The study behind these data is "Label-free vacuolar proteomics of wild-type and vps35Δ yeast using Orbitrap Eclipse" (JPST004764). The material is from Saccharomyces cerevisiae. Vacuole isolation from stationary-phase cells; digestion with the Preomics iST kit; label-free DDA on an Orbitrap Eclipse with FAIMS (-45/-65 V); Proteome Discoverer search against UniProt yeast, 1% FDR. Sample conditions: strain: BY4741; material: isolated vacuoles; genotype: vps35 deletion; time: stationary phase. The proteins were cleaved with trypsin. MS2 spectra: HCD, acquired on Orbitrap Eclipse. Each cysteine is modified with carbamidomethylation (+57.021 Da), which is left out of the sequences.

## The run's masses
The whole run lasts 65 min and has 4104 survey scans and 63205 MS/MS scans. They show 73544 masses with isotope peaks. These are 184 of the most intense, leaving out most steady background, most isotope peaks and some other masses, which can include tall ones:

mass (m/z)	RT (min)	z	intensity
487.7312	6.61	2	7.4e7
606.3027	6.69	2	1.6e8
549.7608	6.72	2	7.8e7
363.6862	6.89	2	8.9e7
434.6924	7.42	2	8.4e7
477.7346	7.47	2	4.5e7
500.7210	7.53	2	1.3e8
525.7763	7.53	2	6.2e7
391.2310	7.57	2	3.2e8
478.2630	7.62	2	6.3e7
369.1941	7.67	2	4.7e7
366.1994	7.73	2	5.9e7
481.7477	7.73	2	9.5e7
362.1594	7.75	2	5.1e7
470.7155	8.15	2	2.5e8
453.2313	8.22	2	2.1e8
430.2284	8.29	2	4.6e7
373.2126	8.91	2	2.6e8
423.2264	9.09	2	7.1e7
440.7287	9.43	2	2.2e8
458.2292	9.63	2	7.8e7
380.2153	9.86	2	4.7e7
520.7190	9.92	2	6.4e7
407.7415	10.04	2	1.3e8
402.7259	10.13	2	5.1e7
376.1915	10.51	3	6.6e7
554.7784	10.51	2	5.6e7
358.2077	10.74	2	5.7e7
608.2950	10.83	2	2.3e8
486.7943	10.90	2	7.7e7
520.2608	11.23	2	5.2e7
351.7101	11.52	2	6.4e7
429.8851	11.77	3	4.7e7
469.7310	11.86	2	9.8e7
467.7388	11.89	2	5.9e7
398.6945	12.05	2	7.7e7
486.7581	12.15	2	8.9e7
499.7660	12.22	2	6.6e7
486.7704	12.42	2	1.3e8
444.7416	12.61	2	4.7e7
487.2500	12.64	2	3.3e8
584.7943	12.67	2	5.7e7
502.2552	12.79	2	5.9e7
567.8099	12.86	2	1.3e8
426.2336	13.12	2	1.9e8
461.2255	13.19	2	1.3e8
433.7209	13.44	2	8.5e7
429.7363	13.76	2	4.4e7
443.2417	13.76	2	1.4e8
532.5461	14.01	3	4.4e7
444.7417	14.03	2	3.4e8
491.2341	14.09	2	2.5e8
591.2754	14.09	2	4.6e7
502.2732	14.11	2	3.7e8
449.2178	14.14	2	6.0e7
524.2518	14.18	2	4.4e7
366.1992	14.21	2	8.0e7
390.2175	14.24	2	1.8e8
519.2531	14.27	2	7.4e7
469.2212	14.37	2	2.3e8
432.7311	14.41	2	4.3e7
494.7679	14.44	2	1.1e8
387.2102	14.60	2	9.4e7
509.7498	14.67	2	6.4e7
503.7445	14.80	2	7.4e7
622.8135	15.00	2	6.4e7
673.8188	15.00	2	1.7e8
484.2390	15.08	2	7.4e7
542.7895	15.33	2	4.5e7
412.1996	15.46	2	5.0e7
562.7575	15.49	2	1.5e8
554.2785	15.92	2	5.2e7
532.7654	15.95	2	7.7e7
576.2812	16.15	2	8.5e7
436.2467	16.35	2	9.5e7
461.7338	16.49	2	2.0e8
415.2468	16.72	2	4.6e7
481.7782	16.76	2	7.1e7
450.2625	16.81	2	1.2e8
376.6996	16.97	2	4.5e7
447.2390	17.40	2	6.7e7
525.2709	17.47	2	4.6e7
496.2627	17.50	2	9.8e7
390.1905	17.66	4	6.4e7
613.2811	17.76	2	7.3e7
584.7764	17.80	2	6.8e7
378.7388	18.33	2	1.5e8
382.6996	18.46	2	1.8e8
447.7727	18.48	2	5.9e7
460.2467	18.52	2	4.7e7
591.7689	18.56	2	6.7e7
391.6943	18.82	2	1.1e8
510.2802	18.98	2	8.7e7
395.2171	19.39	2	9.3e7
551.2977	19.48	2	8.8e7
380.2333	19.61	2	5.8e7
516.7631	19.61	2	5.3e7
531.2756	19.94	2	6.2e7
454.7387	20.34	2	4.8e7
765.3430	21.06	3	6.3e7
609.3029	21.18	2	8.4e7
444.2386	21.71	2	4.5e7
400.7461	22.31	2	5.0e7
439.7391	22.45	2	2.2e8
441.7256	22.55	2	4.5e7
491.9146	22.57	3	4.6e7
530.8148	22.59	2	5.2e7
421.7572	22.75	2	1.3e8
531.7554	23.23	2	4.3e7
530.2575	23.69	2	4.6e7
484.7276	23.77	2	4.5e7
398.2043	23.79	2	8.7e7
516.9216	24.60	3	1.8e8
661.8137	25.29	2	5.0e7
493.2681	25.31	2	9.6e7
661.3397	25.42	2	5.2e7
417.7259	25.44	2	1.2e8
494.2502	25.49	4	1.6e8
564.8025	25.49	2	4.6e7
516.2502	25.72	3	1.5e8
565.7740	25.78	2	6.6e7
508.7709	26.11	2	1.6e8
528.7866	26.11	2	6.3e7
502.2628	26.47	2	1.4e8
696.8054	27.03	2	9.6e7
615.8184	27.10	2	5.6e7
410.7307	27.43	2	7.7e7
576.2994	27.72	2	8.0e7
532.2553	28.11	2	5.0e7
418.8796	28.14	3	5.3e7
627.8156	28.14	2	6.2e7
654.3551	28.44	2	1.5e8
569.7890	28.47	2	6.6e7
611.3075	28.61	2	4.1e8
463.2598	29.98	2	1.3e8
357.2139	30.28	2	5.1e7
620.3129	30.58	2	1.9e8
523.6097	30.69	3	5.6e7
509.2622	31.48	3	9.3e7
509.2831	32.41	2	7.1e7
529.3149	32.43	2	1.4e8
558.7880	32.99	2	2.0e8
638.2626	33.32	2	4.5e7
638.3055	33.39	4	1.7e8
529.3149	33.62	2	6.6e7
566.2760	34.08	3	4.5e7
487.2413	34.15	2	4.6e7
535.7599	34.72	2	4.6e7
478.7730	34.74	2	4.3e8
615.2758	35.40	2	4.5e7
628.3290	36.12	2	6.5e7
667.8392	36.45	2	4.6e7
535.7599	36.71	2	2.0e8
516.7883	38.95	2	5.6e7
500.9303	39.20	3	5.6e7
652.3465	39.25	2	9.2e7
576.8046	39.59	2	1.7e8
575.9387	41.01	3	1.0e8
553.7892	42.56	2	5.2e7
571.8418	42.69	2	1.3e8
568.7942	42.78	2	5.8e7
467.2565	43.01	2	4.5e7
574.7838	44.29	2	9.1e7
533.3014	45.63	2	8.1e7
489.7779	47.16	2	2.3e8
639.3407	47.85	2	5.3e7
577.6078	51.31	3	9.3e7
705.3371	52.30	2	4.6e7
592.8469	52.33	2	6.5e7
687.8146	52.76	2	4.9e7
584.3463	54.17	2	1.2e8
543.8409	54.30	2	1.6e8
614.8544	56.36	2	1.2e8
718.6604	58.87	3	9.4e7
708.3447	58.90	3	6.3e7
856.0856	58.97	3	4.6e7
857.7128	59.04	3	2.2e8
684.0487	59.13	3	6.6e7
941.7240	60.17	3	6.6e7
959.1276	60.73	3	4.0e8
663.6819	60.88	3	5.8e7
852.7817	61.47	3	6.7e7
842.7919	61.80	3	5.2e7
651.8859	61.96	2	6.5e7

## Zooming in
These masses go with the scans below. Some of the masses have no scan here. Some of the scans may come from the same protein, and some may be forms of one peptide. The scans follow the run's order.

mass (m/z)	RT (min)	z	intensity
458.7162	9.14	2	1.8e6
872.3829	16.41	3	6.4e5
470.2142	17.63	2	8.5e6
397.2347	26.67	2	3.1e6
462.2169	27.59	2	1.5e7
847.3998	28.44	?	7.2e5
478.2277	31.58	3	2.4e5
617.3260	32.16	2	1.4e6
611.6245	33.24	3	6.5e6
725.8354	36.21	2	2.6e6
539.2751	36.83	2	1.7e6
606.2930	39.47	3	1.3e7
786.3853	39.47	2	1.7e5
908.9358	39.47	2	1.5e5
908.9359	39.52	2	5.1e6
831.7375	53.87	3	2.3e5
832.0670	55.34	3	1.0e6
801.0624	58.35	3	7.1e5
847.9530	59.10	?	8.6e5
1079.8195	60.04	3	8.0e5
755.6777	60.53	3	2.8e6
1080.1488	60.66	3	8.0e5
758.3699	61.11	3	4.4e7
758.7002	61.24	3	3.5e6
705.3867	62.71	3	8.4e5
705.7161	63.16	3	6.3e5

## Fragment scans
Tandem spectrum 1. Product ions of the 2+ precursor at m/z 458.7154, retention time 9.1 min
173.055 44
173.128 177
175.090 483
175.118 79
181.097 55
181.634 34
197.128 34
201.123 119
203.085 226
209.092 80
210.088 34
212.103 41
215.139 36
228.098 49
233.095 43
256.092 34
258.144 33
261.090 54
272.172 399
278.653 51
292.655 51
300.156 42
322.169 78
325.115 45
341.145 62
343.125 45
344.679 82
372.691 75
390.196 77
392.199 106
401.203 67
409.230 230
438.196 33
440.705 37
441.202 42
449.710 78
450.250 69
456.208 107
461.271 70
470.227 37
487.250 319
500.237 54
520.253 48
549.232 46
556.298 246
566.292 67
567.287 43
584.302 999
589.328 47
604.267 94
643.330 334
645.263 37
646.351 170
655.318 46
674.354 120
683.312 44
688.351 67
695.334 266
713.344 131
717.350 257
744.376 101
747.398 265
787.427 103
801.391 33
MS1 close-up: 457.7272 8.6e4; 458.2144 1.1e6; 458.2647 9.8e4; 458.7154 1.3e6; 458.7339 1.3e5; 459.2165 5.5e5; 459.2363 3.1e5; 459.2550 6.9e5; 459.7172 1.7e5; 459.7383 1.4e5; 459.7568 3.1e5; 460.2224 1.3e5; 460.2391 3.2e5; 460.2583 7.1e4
What each peak is: 173.06 -> b2+ | 175.12 -> y1+ | 256.09 -> b3-H2O+ | 272.17 -> y2+ | 278.65 -> y4++ | 322.17 -> y5++ | 343.13 -> b4-H2O+ | 372.69 -> y6++ | 392.20 -> y3-NH3+ | 401.20 -> y7++ | 409.23 -> y3+ | 449.71 -> p-H2O++ | 556.30 -> y4+ | 643.33 -> y5+ | 645.26 -> b6+ | 744.38 -> y6+ | 801.39 -> y7+
Proposed peptide: DGTSFHPR (high, 99%)
Protein: Dipeptidyl aminopeptidase B (DAP2, P18962)

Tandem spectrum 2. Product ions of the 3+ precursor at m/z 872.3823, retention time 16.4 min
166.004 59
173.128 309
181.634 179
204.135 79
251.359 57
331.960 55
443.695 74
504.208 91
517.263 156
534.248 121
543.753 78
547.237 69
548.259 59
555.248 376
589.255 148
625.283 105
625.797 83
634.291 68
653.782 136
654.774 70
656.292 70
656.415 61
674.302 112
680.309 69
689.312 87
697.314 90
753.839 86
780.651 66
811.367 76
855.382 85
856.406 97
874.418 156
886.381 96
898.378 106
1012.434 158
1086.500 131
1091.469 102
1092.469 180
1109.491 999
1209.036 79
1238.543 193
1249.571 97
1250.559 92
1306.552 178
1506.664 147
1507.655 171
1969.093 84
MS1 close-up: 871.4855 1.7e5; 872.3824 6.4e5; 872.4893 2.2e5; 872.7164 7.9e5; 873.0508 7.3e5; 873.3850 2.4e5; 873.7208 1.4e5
What each peak is: 173.13 -> a2+ | 204.14 -> y2+ | 504.21 -> int. PDYQ | 534.25 -> y5+ | 543.75 -> b10++ | 555.25 -> y10++ | 625.28 -> b11++ | 674.30 -> int. PHHSNT | 680.31 -> b12-H2O++ | 689.31 -> b12++ | 697.31 -> y6+ | 753.84 -> b13++ | 811.37 -> y7+ | 856.41 -> b8-H2O+ | 874.42 -> b8+ | 898.38 -> y8+ | 1012.43 -> y9+ | 1086.50 -> b10+ | 1091.47 -> y10-H2O+ | 1092.47 -> y10-NH3+ | 1109.49 -> y10+ | 1238.54 -> y11+ | 1249.57 -> b11+ | 1506.66 -> b13+ | 1507.66 -> b13+ M+1
Proposed peptide: SIPHHSNTPDYQEPNSNYTNDGK (high, 99%)
Protein: Dipeptidyl aminopeptidase B (DAP2, P18962)

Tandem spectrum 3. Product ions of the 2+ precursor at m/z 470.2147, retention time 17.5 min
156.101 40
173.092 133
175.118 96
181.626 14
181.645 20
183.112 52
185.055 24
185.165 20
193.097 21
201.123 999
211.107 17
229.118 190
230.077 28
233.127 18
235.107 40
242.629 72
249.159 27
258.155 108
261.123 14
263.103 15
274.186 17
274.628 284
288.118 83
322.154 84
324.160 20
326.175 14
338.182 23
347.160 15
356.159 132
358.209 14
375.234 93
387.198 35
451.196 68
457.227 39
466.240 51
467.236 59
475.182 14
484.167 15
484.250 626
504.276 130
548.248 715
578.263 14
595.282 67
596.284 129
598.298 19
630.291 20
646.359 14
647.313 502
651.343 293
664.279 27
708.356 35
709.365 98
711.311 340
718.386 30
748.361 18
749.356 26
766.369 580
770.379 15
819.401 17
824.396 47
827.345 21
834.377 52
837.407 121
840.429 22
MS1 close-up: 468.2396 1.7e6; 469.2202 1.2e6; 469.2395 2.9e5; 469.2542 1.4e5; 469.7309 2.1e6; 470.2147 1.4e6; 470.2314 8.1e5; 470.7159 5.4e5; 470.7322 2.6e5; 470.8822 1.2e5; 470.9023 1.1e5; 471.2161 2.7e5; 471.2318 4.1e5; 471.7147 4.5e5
What each peak is: 175.12 -> y1+ | 201.12 -> a2+ | 211.11 -> b2-H2O+ | 229.12 -> b2+ | 233.13 -> int. YP-CO | 242.63 -> y4-CH4SO++ | 258.16 -> y2-CH4SO+ | 261.12 -> int. YP | 274.63 -> y4++ | 322.15 -> y2+ | 324.16 -> y5-CH4SO++ | 356.16 -> y5++ | 387.20 -> y3-CH4SO+ | 451.20 -> y3+ | 484.25 -> y4-CH4SO+ | 548.25 -> y4+ | 647.31 -> y5-CH4SO+ | 711.31 -> y5+ | 824.40 -> y6+
Proposed peptide: DIYPEM(+15.99)R (high, 99%)
Protein: Dipeptidyl aminopeptidase B (DAP2, P18962)
Likely interfering peptide: TADFETVR (2+), giving 173.09 -> b2+ | 274.19 -> y2+ | 288.12 -> b3+ | 375.23 -> y3+ | 504.28 -> y4+ | 651.34 -> y5+ | 766.37 -> y6+ | 837.41 -> y7+

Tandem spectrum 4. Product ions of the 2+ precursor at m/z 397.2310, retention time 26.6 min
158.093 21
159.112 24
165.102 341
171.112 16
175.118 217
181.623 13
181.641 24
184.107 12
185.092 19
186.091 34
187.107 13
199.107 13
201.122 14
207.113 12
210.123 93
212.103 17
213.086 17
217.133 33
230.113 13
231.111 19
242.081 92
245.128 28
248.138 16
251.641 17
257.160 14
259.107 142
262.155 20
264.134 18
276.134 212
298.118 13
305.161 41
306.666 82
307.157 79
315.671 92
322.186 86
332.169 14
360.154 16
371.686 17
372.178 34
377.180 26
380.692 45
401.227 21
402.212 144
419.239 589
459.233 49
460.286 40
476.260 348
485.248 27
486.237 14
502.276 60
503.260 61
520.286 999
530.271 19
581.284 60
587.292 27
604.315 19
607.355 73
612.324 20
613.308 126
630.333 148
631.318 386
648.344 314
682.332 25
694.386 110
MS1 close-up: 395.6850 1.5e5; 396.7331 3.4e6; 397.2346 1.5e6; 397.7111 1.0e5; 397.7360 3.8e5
What each peak is: 158.09 -> y1-NH3+ | 159.11 -> a2+ | 175.12 -> y1+ | 187.11 -> b2+ | 257.16 -> y2-NH3+ | 460.29 -> y4+ | 607.36 -> y5+ | 694.39 -> y6+
Proposed peptide: VSFSVVR (high, 98%)
Protein: Dipeptidyl aminopeptidase B (DAP2, P18962)

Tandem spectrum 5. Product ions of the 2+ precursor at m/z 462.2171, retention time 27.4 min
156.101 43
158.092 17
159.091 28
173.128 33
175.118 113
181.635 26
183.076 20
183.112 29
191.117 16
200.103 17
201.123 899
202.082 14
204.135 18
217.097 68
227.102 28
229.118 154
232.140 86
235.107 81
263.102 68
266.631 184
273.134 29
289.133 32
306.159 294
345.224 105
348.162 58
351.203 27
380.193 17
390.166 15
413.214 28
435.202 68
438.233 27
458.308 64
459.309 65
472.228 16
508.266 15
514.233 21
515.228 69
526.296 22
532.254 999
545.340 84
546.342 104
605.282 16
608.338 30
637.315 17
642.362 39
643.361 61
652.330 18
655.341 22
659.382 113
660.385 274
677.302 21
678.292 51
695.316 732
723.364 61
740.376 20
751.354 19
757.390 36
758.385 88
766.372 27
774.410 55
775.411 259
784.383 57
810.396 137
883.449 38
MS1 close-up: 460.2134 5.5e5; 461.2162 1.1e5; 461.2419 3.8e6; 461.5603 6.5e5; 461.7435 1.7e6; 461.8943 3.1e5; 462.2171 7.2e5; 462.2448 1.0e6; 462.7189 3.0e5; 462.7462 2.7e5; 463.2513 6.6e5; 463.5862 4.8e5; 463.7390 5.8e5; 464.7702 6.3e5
Relative to scan 3, this peptide measures about 16.00 Da lighter. Recurring here: scan 3's b2+ and y1+. Shifted by that mass, divided by the ion's charge: scan 3's y2+ to 306.16, y3+ to 435.20, y4+ to 532.25, y4++ to 266.63, y5+ to 695.32.
What each peak is: 158.09 -> y1-NH3+ | 175.12 -> y1+ | 201.12 -> a2+ | 227.10 -> int. PE | 229.12 -> b2+ | 266.63 -> y4++ | 289.13 -> y2-NH3+ | 306.16 -> y2+ | 348.16 -> y5++ | 390.17 -> int. YPE | 435.20 -> y3+ | 515.23 -> y4-NH3+ | 532.25 -> y4+ | 677.30 -> y5-H2O+ | 678.29 -> y5-NH3+ | 695.32 -> y5+
Proposed peptide: DIYPEMR (high, 99%)
Protein: Dipeptidyl aminopeptidase B (DAP2, P18962)
Likely interfering peptide: FDNSLIGR (2+), giving 232.14 -> y2+ | 263.10 -> b2+ | 345.22 -> y3+ | 458.31 -> y4+ | 545.34 -> y5+ | 659.38 -> y6+ | 774.41 -> y7+

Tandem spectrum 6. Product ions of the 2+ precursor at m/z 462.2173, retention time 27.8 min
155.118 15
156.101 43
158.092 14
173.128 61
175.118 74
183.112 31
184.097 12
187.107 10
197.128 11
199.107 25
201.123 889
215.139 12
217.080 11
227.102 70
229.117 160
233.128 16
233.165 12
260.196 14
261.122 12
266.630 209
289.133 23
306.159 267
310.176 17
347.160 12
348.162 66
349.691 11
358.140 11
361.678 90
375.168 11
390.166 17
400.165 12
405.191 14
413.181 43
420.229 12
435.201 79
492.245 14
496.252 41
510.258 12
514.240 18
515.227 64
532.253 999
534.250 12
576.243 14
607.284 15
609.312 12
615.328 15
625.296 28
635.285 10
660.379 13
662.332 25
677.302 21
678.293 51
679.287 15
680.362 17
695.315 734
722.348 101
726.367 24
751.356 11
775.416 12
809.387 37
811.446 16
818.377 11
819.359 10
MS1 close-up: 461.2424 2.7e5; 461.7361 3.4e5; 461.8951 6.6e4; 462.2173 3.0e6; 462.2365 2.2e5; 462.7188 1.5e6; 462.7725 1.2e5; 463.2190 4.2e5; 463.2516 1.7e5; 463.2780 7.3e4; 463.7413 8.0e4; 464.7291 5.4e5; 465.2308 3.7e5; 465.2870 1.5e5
The same precursor as scan 5 and at about the same time. The peaks in common include scan 5's b2+, y1+, y2+, y3+, y4+, y4++, y5+ and y5++.
What each peak is: 158.09 -> y1-NH3+ | 175.12 -> y1+ | 199.11 -> int. PE-CO | 201.12 -> a2+ | 227.10 -> int. PE | 229.12 -> b2+ | 233.13 -> int. YP-CO | 261.12 -> int. YP | 266.63 -> y4++ | 289.13 -> y2-NH3+ | 306.16 -> y2+ | 348.16 -> y5++ | 358.14 -> int. PEM | 390.17 -> int. YPE | 435.20 -> y3+ | 514.24 -> y4-H2O+ | 515.23 -> y4-NH3+ | 532.25 -> y4+ | 677.30 -> y5-H2O+ | 678.29 -> y5-NH3+ | 695.32 -> y5+
Proposed peptide: DIYPEMR (high, 99%)
Protein: Dipeptidyl aminopeptidase B (DAP2, P18962)

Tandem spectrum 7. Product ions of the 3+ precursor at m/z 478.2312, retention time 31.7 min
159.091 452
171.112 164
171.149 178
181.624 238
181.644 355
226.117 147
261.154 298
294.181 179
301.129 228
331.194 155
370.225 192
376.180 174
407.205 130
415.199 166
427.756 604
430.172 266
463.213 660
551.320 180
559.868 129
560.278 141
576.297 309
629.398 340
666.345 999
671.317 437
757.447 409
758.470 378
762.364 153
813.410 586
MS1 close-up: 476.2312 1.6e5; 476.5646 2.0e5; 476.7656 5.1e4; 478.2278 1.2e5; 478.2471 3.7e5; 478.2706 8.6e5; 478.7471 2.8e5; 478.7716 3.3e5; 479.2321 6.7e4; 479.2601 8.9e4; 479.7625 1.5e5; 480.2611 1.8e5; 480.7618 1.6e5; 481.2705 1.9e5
What each peak is: 159.09 -> imm W | 261.15 -> y2+ | 301.13 -> b2+ | 376.18 -> y3+ | 430.17 -> b3+ | 463.21 -> y4+ | 576.30 -> y5+ | 671.32 -> b5+ | 762.36 -> y6+
Proposed peptide: YHELQWISDNK (high, 99%)
Protein: Dipeptidyl aminopeptidase B (DAP2, P18962)

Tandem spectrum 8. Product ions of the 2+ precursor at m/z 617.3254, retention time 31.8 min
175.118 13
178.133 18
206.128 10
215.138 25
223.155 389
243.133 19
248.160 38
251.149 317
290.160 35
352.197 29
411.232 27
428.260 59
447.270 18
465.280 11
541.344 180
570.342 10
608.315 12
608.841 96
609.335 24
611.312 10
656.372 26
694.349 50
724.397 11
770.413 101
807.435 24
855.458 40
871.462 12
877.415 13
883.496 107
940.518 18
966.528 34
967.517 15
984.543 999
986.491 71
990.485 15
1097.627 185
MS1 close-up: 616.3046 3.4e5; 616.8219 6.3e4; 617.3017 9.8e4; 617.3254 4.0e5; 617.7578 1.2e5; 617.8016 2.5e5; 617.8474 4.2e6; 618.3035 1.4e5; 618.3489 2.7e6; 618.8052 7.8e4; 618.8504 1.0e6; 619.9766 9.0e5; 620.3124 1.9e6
What each peak is: 248.16 -> y2+ | 608.32 -> p-H2O++ | 611.31 -> b5+ | 724.40 -> b6+ | 871.46 -> b7+ | 986.49 -> b8+
Proposed peptide: RIPDELFDTK (medium, 75%)
Protein: Dipeptidyl aminopeptidase B (DAP2, P18962), if the peptide is right

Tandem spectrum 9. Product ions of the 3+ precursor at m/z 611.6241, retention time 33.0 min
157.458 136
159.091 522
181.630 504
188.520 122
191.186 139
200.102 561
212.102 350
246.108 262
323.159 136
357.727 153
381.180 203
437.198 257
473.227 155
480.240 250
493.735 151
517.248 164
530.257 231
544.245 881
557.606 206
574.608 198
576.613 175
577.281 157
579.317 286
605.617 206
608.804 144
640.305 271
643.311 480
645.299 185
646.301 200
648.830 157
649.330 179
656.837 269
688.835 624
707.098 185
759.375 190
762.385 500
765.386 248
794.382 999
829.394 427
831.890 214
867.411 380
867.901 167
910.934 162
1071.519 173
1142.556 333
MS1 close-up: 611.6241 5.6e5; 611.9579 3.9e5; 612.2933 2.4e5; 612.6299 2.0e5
What each peak is: 159.09 -> imm W | 212.10 -> int. PN | 246.11 -> b3+ | 381.18 -> y3+ | 437.20 -> b9-H2O++ | 493.74 -> b10-H2O++ | 517.25 -> int. PNPHA | 544.25 -> y4+ | 579.32 -> y5-CH4SO+ | 605.62 -> p-H2O+++ | 640.31 -> y10++ | 643.31 -> y5+ | 656.84 -> y11-CH4SO++ | 688.84 -> y11++ | 762.39 -> y13-CH4SO++ | 794.38 -> y13++ | 829.39 -> y6+ | 1071.52 -> y8+ | 1142.56 -> y9+
Proposed peptide: SGTPNPHAELWVYSM(+15.99)K (high, 99%)
Protein: Dipeptidyl aminopeptidase B (DAP2, P18962)

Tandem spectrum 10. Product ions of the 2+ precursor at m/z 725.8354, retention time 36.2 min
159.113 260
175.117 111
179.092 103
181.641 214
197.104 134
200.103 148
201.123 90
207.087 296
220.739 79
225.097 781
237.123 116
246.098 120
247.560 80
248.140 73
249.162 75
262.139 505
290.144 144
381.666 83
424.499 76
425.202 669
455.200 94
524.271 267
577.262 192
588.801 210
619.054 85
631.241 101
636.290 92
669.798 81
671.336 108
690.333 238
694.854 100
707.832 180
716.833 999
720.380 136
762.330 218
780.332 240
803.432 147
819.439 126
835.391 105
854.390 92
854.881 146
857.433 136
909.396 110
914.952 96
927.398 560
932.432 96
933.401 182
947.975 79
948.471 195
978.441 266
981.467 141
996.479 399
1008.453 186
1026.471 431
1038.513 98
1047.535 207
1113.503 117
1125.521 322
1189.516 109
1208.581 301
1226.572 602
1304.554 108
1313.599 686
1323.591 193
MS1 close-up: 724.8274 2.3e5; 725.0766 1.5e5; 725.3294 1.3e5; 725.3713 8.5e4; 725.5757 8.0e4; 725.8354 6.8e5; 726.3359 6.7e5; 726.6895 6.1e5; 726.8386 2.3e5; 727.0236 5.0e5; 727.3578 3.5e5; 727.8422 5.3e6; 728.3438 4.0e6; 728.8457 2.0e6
What each peak is: 197.10 -> a2+ | 207.09 -> b2-H2O+ | 225.10 -> b2+ | 262.14 -> y2+ | 381.67 -> b7-H2O++ | 425.20 -> y3+ | 455.20 -> b4-H2O+ | 524.27 -> y4+ | 671.34 -> y5+ | 716.83 -> p-H2O++ | 780.33 -> b7+ | 909.40 -> b8-H2O+ | 927.40 -> b8+ | 978.44 -> y8+ | 1008.45 -> b9-H2O+ | 1026.47 -> b9+ | 1125.52 -> y9+ | 1189.52 -> b10+ | 1226.57 -> y10+ | 1304.55 -> b11+ | 1313.60 -> y11+
Proposed peptide: HSTFGSYFVYDK (high, 99%)
Protein: Dipeptidyl aminopeptidase B (DAP2, P18962)

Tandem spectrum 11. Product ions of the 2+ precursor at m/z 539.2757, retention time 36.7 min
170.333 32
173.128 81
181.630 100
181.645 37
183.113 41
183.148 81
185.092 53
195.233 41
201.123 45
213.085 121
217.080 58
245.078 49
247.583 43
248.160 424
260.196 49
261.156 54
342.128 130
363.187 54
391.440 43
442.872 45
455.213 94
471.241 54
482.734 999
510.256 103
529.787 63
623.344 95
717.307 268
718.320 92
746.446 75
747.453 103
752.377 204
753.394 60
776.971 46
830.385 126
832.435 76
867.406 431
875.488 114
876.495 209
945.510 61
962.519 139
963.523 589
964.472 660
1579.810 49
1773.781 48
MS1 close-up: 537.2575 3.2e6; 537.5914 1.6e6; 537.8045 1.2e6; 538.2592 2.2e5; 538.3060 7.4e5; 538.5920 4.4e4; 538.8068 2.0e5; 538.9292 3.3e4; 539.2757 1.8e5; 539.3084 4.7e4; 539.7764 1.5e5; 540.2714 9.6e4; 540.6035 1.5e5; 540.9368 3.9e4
What each peak is: 183.15 -> a2+ | 185.09 -> int. PD-CO | 213.09 -> int. PD | 217.08 -> int. DT | 245.08 -> int. DE | 248.16 -> y2+ | 342.13 -> int. PDE | 363.19 -> y3+ | 455.21 -> b4+ | 482.73 -> y8++ | 510.26 -> y4+ | 623.34 -> y5+ | 717.31 -> int. PDELFD | 752.38 -> y6+ | 830.39 -> b7+ | 867.41 -> y7+ | 964.47 -> y8+
Proposed peptide: IPDELFDTK (high, 99%)
Protein: Dipeptidyl aminopeptidase B (DAP2, P18962)

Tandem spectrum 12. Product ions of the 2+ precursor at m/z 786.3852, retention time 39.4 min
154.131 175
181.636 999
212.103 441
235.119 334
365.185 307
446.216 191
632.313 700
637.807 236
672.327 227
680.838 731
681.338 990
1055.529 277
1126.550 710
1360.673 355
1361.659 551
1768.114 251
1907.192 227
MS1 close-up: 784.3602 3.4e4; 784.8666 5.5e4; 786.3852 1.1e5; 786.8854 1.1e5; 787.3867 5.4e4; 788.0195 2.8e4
What each peak is: 212.10 -> b2+ | 235.12 -> int. PH | 365.19 -> y3+ | 446.22 -> b4+ | 632.31 -> y10++ | 672.33 -> y11-NH3++ | 680.84 -> y11++ | 681.34 -> y11++ M+1 | 1055.53 -> y8+ | 1126.55 -> y9+ | 1360.67 -> y11+
Proposed peptide: PNPHAELWVYSMK (fairly high, 90%)
Protein: Dipeptidyl aminopeptidase B (DAP2, P18962)

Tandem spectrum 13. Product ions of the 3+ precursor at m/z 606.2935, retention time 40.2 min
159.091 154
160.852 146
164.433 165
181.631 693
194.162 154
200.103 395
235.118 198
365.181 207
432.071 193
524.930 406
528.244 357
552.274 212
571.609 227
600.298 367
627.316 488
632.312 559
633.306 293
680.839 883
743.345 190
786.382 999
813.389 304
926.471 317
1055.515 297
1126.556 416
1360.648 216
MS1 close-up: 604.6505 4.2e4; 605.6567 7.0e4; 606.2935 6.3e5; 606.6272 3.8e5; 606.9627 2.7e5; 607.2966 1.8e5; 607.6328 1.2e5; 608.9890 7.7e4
Compared with scan 9, this peptide measures about 15.99 Da lighter. Moved by the same mass: scan 9's y3+ to 365.18, y4+ to 528.24, y5+ to 627.32, y6+ to 813.39, y8+ to 1055.52.
What each peak is: 159.09 -> imm W | 235.12 -> int. PH | 365.18 -> y3+ | 528.24 -> y4+ | 600.30 -> p-H2O+++ | 627.32 -> y5+ | 632.31 -> y10++ | 680.84 -> y11++ | 786.38 -> y13++ | 813.39 -> y6+ | 926.47 -> y7+ | 1055.52 -> y8+ | 1126.56 -> y9+ | 1360.65 -> y11+
Proposed peptide: SGTPNPHAELWVYSMK (high, 99%)
Protein: Dipeptidyl aminopeptidase B (DAP2, P18962)

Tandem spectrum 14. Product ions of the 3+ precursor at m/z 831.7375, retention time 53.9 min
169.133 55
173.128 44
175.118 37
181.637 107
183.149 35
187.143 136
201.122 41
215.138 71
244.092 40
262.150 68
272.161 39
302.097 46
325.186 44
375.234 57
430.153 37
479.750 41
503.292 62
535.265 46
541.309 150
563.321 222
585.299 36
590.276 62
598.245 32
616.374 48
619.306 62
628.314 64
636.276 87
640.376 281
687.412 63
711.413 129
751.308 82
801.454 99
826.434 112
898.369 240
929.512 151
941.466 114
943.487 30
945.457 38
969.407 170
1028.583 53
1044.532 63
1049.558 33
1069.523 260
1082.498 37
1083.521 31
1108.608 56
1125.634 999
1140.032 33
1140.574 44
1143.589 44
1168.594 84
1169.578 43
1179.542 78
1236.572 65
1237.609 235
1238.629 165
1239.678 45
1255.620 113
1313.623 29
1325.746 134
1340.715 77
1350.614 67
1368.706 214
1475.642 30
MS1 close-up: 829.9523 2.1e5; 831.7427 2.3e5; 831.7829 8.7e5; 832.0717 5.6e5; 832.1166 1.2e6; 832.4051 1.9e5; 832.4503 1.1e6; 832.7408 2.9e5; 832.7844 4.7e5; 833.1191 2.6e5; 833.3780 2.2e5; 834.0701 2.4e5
What each peak is: 175.12 -> y1+ | 187.14 -> a2+ | 215.14 -> b2+ | 590.28 -> y10++ | 636.28 -> y5+ | 751.31 -> y6+ | 898.37 -> y7+ | 945.46 -> b8+ | 969.41 -> y8+ | 1044.53 -> b9+ | 1082.50 -> y9+ | 1140.03 -> y20++ | 1143.59 -> b10+ | 1179.54 -> y10+ | 1236.57 -> y11+ | 1350.61 -> y12+
Proposed peptide: TLTEGKWEVVNGPLAFDSMENR (high, 99%)
Protein: Dipeptidyl aminopeptidase B (DAP2, P18962)

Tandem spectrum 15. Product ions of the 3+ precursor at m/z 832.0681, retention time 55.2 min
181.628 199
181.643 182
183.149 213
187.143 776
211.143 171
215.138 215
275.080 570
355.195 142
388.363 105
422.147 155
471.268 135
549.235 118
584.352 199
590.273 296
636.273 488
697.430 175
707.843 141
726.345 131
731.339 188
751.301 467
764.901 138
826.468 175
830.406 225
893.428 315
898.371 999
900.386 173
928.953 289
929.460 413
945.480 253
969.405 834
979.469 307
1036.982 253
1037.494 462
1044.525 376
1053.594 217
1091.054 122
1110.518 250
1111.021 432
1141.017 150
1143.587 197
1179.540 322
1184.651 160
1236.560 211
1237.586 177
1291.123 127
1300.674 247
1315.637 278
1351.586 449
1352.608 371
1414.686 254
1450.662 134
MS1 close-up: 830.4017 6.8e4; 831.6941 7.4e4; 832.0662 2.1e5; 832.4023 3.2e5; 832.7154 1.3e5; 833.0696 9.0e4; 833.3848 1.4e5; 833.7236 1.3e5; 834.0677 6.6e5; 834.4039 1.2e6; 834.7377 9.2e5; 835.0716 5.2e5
Relative to scan 14, this peptide measures about 0.99 Da heavier. Recurring here: that scan's b10+, y5+, y6+, y7+, y8+, y10+, y10++ and y11+. Moved by the same mass: that scan's y12+ to 1351.59.
What each peak is: 183.15 -> int. PL-CO | 187.14 -> a2+ | 211.14 -> int. PL | 215.14 -> b2+ | 549.24 -> y4+ | 590.27 -> y10++ | 636.27 -> y5+ | 751.30 -> y6+ | 898.37 -> y7+ | 945.48 -> b8+ | 969.41 -> y8+ | 1044.53 -> b9+ | 1143.59 -> b10+ | 1179.54 -> y10+ | 1236.56 -> y11+ | 1315.64 -> b12+ | 1351.59 -> y12+ | 1450.66 -> y13+
Proposed peptide: TLTEGKWEVVN(+0.98)GPLAFDSMENR (high, 98%)
Protein: Dipeptidyl aminopeptidase B (DAP2, P18962)

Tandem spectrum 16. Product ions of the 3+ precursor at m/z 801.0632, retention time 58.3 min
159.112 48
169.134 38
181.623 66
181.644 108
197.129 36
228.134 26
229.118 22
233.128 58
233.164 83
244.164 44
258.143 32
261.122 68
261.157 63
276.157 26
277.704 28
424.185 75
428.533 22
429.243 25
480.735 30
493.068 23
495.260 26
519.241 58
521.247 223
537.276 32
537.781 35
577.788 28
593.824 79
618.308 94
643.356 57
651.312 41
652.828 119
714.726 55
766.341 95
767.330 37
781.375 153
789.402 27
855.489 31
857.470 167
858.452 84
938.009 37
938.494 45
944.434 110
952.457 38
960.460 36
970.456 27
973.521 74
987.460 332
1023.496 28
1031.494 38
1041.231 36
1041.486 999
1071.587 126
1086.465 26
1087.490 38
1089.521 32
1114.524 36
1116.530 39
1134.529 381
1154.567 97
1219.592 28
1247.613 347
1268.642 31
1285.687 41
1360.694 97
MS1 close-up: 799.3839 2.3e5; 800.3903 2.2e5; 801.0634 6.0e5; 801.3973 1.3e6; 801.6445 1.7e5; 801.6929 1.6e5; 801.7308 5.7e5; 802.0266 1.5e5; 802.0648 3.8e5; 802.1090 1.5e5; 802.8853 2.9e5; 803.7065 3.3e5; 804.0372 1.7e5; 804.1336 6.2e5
What each peak is: 228.13 -> int. VQ | 229.12 -> int. ID | 233.13 -> int. PY-CO | 233.16 -> int. FI-CO | 258.14 -> y2-H2O+ | 261.12 -> int. PY | 261.16 -> int. FI | 276.16 -> y2+ | 424.19 -> int. PYY | 519.24 -> y4+ | 521.25 -> y8++ | 577.79 -> y9++ | 618.31 -> y5+ | 651.31 -> int. PYYVQ | 766.34 -> int. PYYVQD | 781.38 -> y6+ | 944.43 -> y7+ | 987.46 -> b9+ | 1041.49 -> y8+ | 1134.53 -> b10+ | 1154.57 -> y9+ | 1247.61 -> b11+ | 1360.69 -> b12+
Proposed peptide: KIDESEVGEFIIPYYVQDEK (fairly high, 90%)
Protein: Dipeptidyl aminopeptidase B (DAP2, P18962)

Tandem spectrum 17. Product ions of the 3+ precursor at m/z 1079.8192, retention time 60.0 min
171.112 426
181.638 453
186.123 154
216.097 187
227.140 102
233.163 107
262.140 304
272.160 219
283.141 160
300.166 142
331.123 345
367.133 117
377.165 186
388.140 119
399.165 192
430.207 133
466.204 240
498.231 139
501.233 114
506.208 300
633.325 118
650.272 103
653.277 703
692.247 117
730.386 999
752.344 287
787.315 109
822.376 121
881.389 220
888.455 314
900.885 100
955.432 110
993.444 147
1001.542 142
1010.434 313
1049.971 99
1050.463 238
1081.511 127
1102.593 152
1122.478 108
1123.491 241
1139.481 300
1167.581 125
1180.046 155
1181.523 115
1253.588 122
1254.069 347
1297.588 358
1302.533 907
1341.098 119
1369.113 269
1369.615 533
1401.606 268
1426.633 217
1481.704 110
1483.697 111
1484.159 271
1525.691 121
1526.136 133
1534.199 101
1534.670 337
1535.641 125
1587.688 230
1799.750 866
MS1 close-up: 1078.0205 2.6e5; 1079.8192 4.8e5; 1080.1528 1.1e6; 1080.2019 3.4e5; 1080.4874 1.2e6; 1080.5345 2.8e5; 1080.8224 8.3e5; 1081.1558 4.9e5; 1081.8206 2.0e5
What each peak is: 171.11 -> b2+ | 186.12 -> int. GK | 216.10 -> int. TN | 262.14 -> y2+ | 272.16 -> b3+ | 300.17 -> int. NGK | 331.12 -> int. TND | 377.17 -> y3+ | 399.17 -> int. PDW | 501.23 -> b5+ | 506.21 -> y4+ | 653.28 -> y5+ | 752.34 -> y6+ | 881.39 -> y7+ | 955.43 -> y15-H2O++ | 1010.43 -> y8+ | 1049.97 -> y17++ | 1123.49 -> y18++ | 1139.48 -> y9+ | 1180.05 -> y19++ | 1253.59 -> b12+ | 1302.53 -> y10+ | 1369.11 -> y23++ | 1369.62 -> y23++ M+1 | 1401.61 -> y11+ | 1426.63 -> y24++ | 1525.69 -> y26-NH3++ | 1534.20 -> y26++ | 1587.69 -> y12+ | 1799.75 -> y14+
Proposed peptide: AVTNDGSSFLFNGKPDWVYEEEVFEDDK (high, 99%)
Protein: Dipeptidyl aminopeptidase B (DAP2, P18962)

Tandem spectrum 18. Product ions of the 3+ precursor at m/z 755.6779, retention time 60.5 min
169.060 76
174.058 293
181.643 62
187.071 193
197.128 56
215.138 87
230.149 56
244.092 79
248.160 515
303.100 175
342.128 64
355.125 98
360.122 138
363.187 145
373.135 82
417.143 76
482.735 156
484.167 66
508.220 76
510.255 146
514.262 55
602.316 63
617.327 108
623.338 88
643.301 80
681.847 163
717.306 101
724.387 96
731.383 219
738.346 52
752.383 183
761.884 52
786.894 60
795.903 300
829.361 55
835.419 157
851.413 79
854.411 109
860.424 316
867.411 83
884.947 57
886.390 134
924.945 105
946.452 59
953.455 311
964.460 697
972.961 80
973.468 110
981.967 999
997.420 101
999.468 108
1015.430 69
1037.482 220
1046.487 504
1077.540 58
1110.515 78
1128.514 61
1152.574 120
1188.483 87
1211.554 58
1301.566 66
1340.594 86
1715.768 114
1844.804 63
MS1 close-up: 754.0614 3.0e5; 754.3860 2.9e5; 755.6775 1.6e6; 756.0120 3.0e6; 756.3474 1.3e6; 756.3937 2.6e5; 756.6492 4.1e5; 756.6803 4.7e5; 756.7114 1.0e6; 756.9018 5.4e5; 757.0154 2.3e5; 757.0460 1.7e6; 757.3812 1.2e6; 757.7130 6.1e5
Against scan 11, this peptide measures about 1187.48 Da heavier. The peaks in common include that scan's y2+, y3+, y4+, y5+, y6+, y7+, y8+ and y8++.
What each peak is: 169.06 -> int. EG-H2O | 174.06 -> b1+ | 187.07 -> int. EG | 230.15 -> y2-H2O+ | 244.09 -> int. EGG | 248.16 -> y2+ | 303.10 -> b2+ | 342.13 -> int. PDE | 360.12 -> b3+ | 363.19 -> y3+ | 373.14 -> int. EGGE | 417.14 -> b4+ | 482.74 -> y8++ | 510.26 -> y4+ | 514.26 -> int. EVER | 617.33 -> y10++ | 623.34 -> y5+ | 681.85 -> y11++ | 717.31 -> int. PDELFD | 731.38 -> y12++ | 752.38 -> y6+ | 786.89 -> y13-H2O++ | 795.90 -> y13++ | 851.41 -> y14-H2O++ | 860.42 -> y14++ | 867.41 -> y7+ | 924.95 -> y15++ | 946.45 -> y8-H2O+ | 953.46 -> y16++ | 964.46 -> y8+ | 972.96 -> y17-H2O++ | 973.47 -> y17-H2O++ M+1 | 981.97 -> y17++ | 1037.48 -> y18-H2O++ | 1046.49 -> y18++ | 1077.54 -> y9+ | 1188.48 -> b10+ | 1301.57 -> b11+
Proposed peptide: (+42.01)-MEGGEEEVERIPDELFDTK (high, 99%)
Protein: Dipeptidyl aminopeptidase B (DAP2, P18962)

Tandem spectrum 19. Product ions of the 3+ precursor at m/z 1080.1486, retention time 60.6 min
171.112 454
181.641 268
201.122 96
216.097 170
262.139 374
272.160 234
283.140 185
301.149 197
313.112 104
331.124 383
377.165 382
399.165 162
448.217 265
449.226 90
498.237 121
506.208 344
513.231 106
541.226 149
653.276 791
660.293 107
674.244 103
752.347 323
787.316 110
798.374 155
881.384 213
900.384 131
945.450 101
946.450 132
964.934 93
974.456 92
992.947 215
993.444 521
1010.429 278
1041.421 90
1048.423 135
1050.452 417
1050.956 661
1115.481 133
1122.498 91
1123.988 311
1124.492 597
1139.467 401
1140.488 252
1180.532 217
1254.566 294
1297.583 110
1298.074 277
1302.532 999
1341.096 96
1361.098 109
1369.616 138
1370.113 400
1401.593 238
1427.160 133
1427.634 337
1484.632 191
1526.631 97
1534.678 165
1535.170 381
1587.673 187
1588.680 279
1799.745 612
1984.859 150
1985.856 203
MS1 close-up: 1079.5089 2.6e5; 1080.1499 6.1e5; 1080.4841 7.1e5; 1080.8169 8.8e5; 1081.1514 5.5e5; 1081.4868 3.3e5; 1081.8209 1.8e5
Compared with scan 17, the neutral mass is about 0.99 Da heavier. Shared peaks include that scan's y6+, y7+, y8+, y9+, y10+, y11+, y12+ and y14+. Moved by the same mass, divided by the ion's charge: that scan's b12+ to 1254.57, y17++ to 1050.45, y18++ to 1123.99, y19++ to 1180.53, y23++ to 1369.62.
What each peak is: 171.11 -> b2+ | 201.12 -> int. VT | 216.10 -> int. TN | 262.14 -> y2+ | 272.16 -> b3+ | 301.15 -> int. N(+0.98)GK | 313.11 -> int. TND-H2O | 331.12 -> int. TND | 377.17 -> y3+ | 399.17 -> int. PDW | 448.22 -> int. FN(+0.98)GK | 506.21 -> y4+ | 541.23 -> b6-NH3+ | 653.28 -> y5+ | 752.35 -> y6+ | 881.38 -> y7+ | 900.38 -> y14++ | 974.46 -> b10-H2O+ | 992.95 -> y16++ | 1010.43 -> y8+ | 1050.45 -> y17++ | 1050.96 -> y17++ M+1 | 1115.48 -> y18-NH3++ | 1122.50 -> b11-NH3+ | 1123.99 -> y18++ | 1124.49 -> y18++ M+1 | 1139.47 -> y9+ | 1180.53 -> y19++ | 1254.57 -> b12+ | 1297.58 -> y21++ | 1298.07 -> y21++ M+1 | 1302.53 -> y10+ | 1341.10 -> y22++ | 1361.10 -> y23-NH3++ | 1369.62 -> y23++ | 1370.11 -> y23++ M+1 | 1401.59 -> y11+ | 1534.68 -> y26++ | 1535.17 -> y26++ M+1 | 1587.67 -> y12+ | 1588.68 -> y12+ M+1 | 1799.75 -> y14+ | 1984.86 -> y16+ | 1985.86 -> y16+ M+1
Proposed peptide: AVTNDGSSFLFN(+0.98)GKPDWVYEEEVFEDDK (high, 98%)
Protein: Dipeptidyl aminopeptidase B (DAP2, P18962)

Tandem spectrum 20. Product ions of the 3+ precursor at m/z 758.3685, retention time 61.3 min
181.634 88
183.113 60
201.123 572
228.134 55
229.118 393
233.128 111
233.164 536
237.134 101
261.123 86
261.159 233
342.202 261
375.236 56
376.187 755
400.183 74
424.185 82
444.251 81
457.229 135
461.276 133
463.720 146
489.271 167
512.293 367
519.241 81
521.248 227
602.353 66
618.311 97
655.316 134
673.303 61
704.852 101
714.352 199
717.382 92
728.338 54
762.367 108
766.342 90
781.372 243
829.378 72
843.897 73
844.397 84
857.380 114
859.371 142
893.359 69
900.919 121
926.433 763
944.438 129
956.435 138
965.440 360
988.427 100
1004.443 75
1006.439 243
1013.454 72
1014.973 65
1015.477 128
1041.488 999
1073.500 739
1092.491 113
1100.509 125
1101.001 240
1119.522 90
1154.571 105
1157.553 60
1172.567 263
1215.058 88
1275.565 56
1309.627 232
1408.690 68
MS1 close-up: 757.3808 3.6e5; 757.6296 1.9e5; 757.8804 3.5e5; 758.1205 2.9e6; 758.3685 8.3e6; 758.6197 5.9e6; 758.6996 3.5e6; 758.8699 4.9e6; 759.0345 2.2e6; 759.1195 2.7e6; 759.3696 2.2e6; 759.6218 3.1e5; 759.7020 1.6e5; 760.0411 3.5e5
Relative to scan 16, the neutral mass is about 128.08 Da lighter. The peaks in common include scan 16's y4+, y5+, y6+, y7+, y8+, y8++ and y9+. Shifted by that mass: scan 16's b9+ to 859.37 (b8+ here), b10+ to 1006.44 (b9+ here), b11+ to 1119.52 (b10+ here).
What each peak is: 201.12 -> a2+ | 229.12 -> b2+ | 424.19 -> int. PYY | 463.72 -> y7-H2O++ | 519.24 -> y4+ | 521.25 -> y8++ | 618.31 -> y5+ | 673.30 -> b6+ | 766.34 -> int. PYYVQD | 781.37 -> y6+ | 859.37 -> b8+ | 926.43 -> y7-H2O+ | 944.44 -> y7+ | 988.43 -> b9-H2O+ | 1006.44 -> b9+ | 1041.49 -> y8+ | 1119.52 -> b10+ | 1154.57 -> y9+
Proposed peptide: IDESEVGEFIIPYYVQDEK (high, 99%)
Protein: Dipeptidyl aminopeptidase B (DAP2, P18962)
Likely interfering peptide: LVDQLNLLGLTNYDMHIFPDSDHSIR (4+), giving 375.24 -> y3+ | 512.29 -> y4+ | 714.35 -> y6+ | 829.38 -> y7+ | 1073.50 -> y9+

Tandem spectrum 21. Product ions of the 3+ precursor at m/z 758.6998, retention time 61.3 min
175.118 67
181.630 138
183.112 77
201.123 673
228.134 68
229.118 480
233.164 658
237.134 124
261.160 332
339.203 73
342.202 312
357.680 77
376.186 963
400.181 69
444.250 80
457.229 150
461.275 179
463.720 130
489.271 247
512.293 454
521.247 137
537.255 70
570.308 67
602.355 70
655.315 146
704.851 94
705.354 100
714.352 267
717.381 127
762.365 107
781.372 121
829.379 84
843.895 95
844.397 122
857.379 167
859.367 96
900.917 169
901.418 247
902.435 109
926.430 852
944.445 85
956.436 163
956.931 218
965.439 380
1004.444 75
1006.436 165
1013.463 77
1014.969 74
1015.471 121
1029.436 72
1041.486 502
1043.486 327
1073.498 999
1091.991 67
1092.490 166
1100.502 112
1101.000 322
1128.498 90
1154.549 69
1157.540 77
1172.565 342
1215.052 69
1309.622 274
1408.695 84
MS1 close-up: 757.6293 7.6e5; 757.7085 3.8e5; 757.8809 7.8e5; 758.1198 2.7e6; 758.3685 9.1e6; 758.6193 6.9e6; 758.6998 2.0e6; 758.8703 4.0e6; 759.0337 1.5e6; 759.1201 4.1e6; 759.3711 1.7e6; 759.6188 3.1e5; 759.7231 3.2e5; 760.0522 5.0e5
What each peak is: 201.12 -> a2+ | 229.12 -> b2+ | 463.72 -> y7-H2O++ | 521.25 -> y8++ | 781.37 -> y6+ | 859.37 -> b8+ | 926.43 -> y7-H2O+ | 1006.44 -> b9+ | 1041.49 -> y8+
Proposed peptide: IDESEVGEFIIPYYVQDEK as its M+1 isotope (medium, 80%)
Protein: Dipeptidyl aminopeptidase B (DAP2, P18962), if the peptide is right

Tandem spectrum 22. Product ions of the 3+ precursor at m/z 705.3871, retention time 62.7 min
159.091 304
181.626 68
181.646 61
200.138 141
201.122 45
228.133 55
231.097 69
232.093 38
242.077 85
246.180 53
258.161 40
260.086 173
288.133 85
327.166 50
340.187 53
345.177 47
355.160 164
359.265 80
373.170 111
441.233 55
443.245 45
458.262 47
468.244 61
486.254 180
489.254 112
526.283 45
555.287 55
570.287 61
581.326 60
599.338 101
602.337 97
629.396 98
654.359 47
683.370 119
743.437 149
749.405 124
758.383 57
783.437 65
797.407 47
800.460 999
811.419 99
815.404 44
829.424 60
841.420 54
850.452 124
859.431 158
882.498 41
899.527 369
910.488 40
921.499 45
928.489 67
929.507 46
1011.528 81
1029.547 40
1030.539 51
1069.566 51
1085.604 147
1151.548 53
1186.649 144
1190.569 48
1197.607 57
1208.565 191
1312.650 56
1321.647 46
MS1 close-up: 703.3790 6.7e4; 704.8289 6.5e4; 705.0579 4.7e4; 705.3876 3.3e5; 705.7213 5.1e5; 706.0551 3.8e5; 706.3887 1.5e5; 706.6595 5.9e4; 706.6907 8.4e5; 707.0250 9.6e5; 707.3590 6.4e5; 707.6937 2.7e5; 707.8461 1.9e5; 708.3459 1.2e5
What each peak is: 159.09 -> imm W | 201.12 -> int. SL | 231.10 -> int. TE | 232.09 -> a3+ | 242.08 -> b3-H2O+ | 246.18 -> y2+ | 260.09 -> b3+ | 288.13 -> int. TW | 345.18 -> a4+ | 355.16 -> b4-H2O+ | 359.27 -> y3+ | 373.17 -> b4+ | 443.25 -> int. ITEV | 458.26 -> a5+ | 468.24 -> b5-H2O+ | 486.25 -> b5+ | 581.33 -> b6-H2O+ | 599.34 -> b6+ | 629.40 -> y6+ | 743.44 -> y7+ | 749.41 -> y14-H2O++ | 783.44 -> y8-NH3+ | 800.46 -> y8+ | 811.42 -> b8-H2O+ | 829.42 -> b8+ | 882.50 -> y9-NH3+ | 899.53 -> y9+ | 910.49 -> b9-H2O+ | 928.49 -> b9+ | 1011.53 -> b10-H2O+ | 1029.55 -> b10+ | 1085.60 -> y10+ | 1186.65 -> y11+ | 1197.61 -> b11-H2O+
Proposed peptide: DGSLLITEVTWVGNGNVLVK (high, 99%)
Protein: Dipeptidyl aminopeptidase B (DAP2, P18962)

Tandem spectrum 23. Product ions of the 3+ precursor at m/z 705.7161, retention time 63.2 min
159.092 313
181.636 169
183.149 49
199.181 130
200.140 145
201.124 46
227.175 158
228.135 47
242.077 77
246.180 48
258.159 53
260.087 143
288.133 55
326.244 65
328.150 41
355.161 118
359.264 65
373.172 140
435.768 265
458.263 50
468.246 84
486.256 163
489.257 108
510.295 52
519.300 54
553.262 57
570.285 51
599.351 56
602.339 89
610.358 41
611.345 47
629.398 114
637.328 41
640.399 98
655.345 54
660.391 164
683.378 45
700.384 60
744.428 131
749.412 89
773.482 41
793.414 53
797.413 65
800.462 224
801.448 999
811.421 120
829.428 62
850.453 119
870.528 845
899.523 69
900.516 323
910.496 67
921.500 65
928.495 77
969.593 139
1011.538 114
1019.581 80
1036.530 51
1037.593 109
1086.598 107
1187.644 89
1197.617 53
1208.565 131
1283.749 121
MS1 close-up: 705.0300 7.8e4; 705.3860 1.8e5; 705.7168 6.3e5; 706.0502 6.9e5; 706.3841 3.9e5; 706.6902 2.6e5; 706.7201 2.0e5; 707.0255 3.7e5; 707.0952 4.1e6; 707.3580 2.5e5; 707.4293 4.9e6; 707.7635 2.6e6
Compared with scan 22, the neutral mass is about 0.99 Da heavier. Recurring here: scan 22's b3+, b4+, b5+, b8+, b9+, y2+, y3+ and y6+. Moved by the same mass: that scan's y7+ to 744.43, y8+ to 801.45, y9+ to 900.52, y10+ to 1086.60, y11+ to 1187.64.
What each peak is: 159.09 -> imm W | 199.18 -> int. LL-CO | 201.12 -> int. SL | 227.18 -> int. LL | 242.08 -> b3-H2O+ | 246.18 -> y2+ | 260.09 -> b3+ | 288.13 -> int. TW | 355.16 -> b4-H2O+ | 359.26 -> y3+ | 373.17 -> b4+ | 458.26 -> a5+ | 468.25 -> b5-H2O+ | 486.26 -> b5+ | 629.40 -> y6+ | 700.38 -> b7+ | 744.43 -> y7+ | 801.45 -> y8+ | 811.42 -> b8-H2O+ | 829.43 -> b8+ | 900.52 -> y9+ | 910.50 -> b9-H2O+ | 928.50 -> b9+ | 1011.54 -> b10-H2O+ | 1086.60 -> y10+ | 1187.64 -> y11+ | 1197.62 -> b11-H2O+
Proposed peptide: DGSLLITEVTWVGN(+0.98)GNVLVK (high, 98%)
Protein: Dipeptidyl aminopeptidase B (DAP2, P18962)

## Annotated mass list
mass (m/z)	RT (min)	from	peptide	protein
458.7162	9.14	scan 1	DGTSFHPR	DAP2
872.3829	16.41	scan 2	SIPHHSNTPDYQEPNSNYTNDGK	DAP2
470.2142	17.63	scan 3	DIYPEM(+15.99)R	DAP2
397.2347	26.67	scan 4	VSFSVVR	DAP2
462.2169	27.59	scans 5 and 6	DIYPEMR	DAP2
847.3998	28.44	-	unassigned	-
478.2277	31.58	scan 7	YHELQWISDNK	DAP2
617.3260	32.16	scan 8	RIPDELFDTK (uncertain)	DAP2, if the peptide is right
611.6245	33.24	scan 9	SGTPNPHAELWVYSM(+15.99)K	DAP2
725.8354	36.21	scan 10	HSTFGSYFVYDK	DAP2
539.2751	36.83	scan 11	IPDELFDTK	DAP2
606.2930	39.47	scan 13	SGTPNPHAELWVYSMK	DAP2
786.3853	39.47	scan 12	PNPHAELWVYSMK	DAP2
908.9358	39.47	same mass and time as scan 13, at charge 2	SGTPNPHAELWVYSMK	DAP2
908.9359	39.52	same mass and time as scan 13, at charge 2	SGTPNPHAELWVYSMK	DAP2
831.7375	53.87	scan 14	TLTEGKWEVVNGPLAFDSMENR	DAP2
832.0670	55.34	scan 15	TLTEGKWEVVN(+0.98)GPLAFDSMENR	DAP2
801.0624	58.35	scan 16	KIDESEVGEFIIPYYVQDEK	DAP2
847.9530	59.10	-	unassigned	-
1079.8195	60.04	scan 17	AVTNDGSSFLFNGKPDWVYEEEVFEDDK	DAP2
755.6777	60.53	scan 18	(+42.01)-MEGGEEEVERIPDELFDTK	DAP2
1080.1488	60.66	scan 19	AVTNDGSSFLFN(+0.98)GKPDWVYEEEVFEDDK	DAP2
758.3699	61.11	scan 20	IDESEVGEFIIPYYVQDEK	DAP2
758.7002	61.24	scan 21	IDESEVGEFIIPYYVQDEK as its M+1 isotope (uncertain)	DAP2, if the peptide is right
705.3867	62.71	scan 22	DGSLLITEVTWVGNGNVLVK	DAP2
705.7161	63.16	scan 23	DGSLLITEVTWVGN(+0.98)GNVLVK	DAP2

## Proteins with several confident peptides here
- Scans 1, 2, 3, 4, 5, 6, 7, 9, 10, 11, 12, 13, 14, 15, 16, 17, 18, 19, 20, 22 and 23: 15 peptides of Dipeptidyl aminopeptidase B (DAP2, P18962). These scans cover residues 1-19, 47-69, 72-78, 86-96, 166-177, 222-249, 264-290, 297-320, 327-346 and 427-448 of its 818 residues. Scans 8 and 21 may belong here too.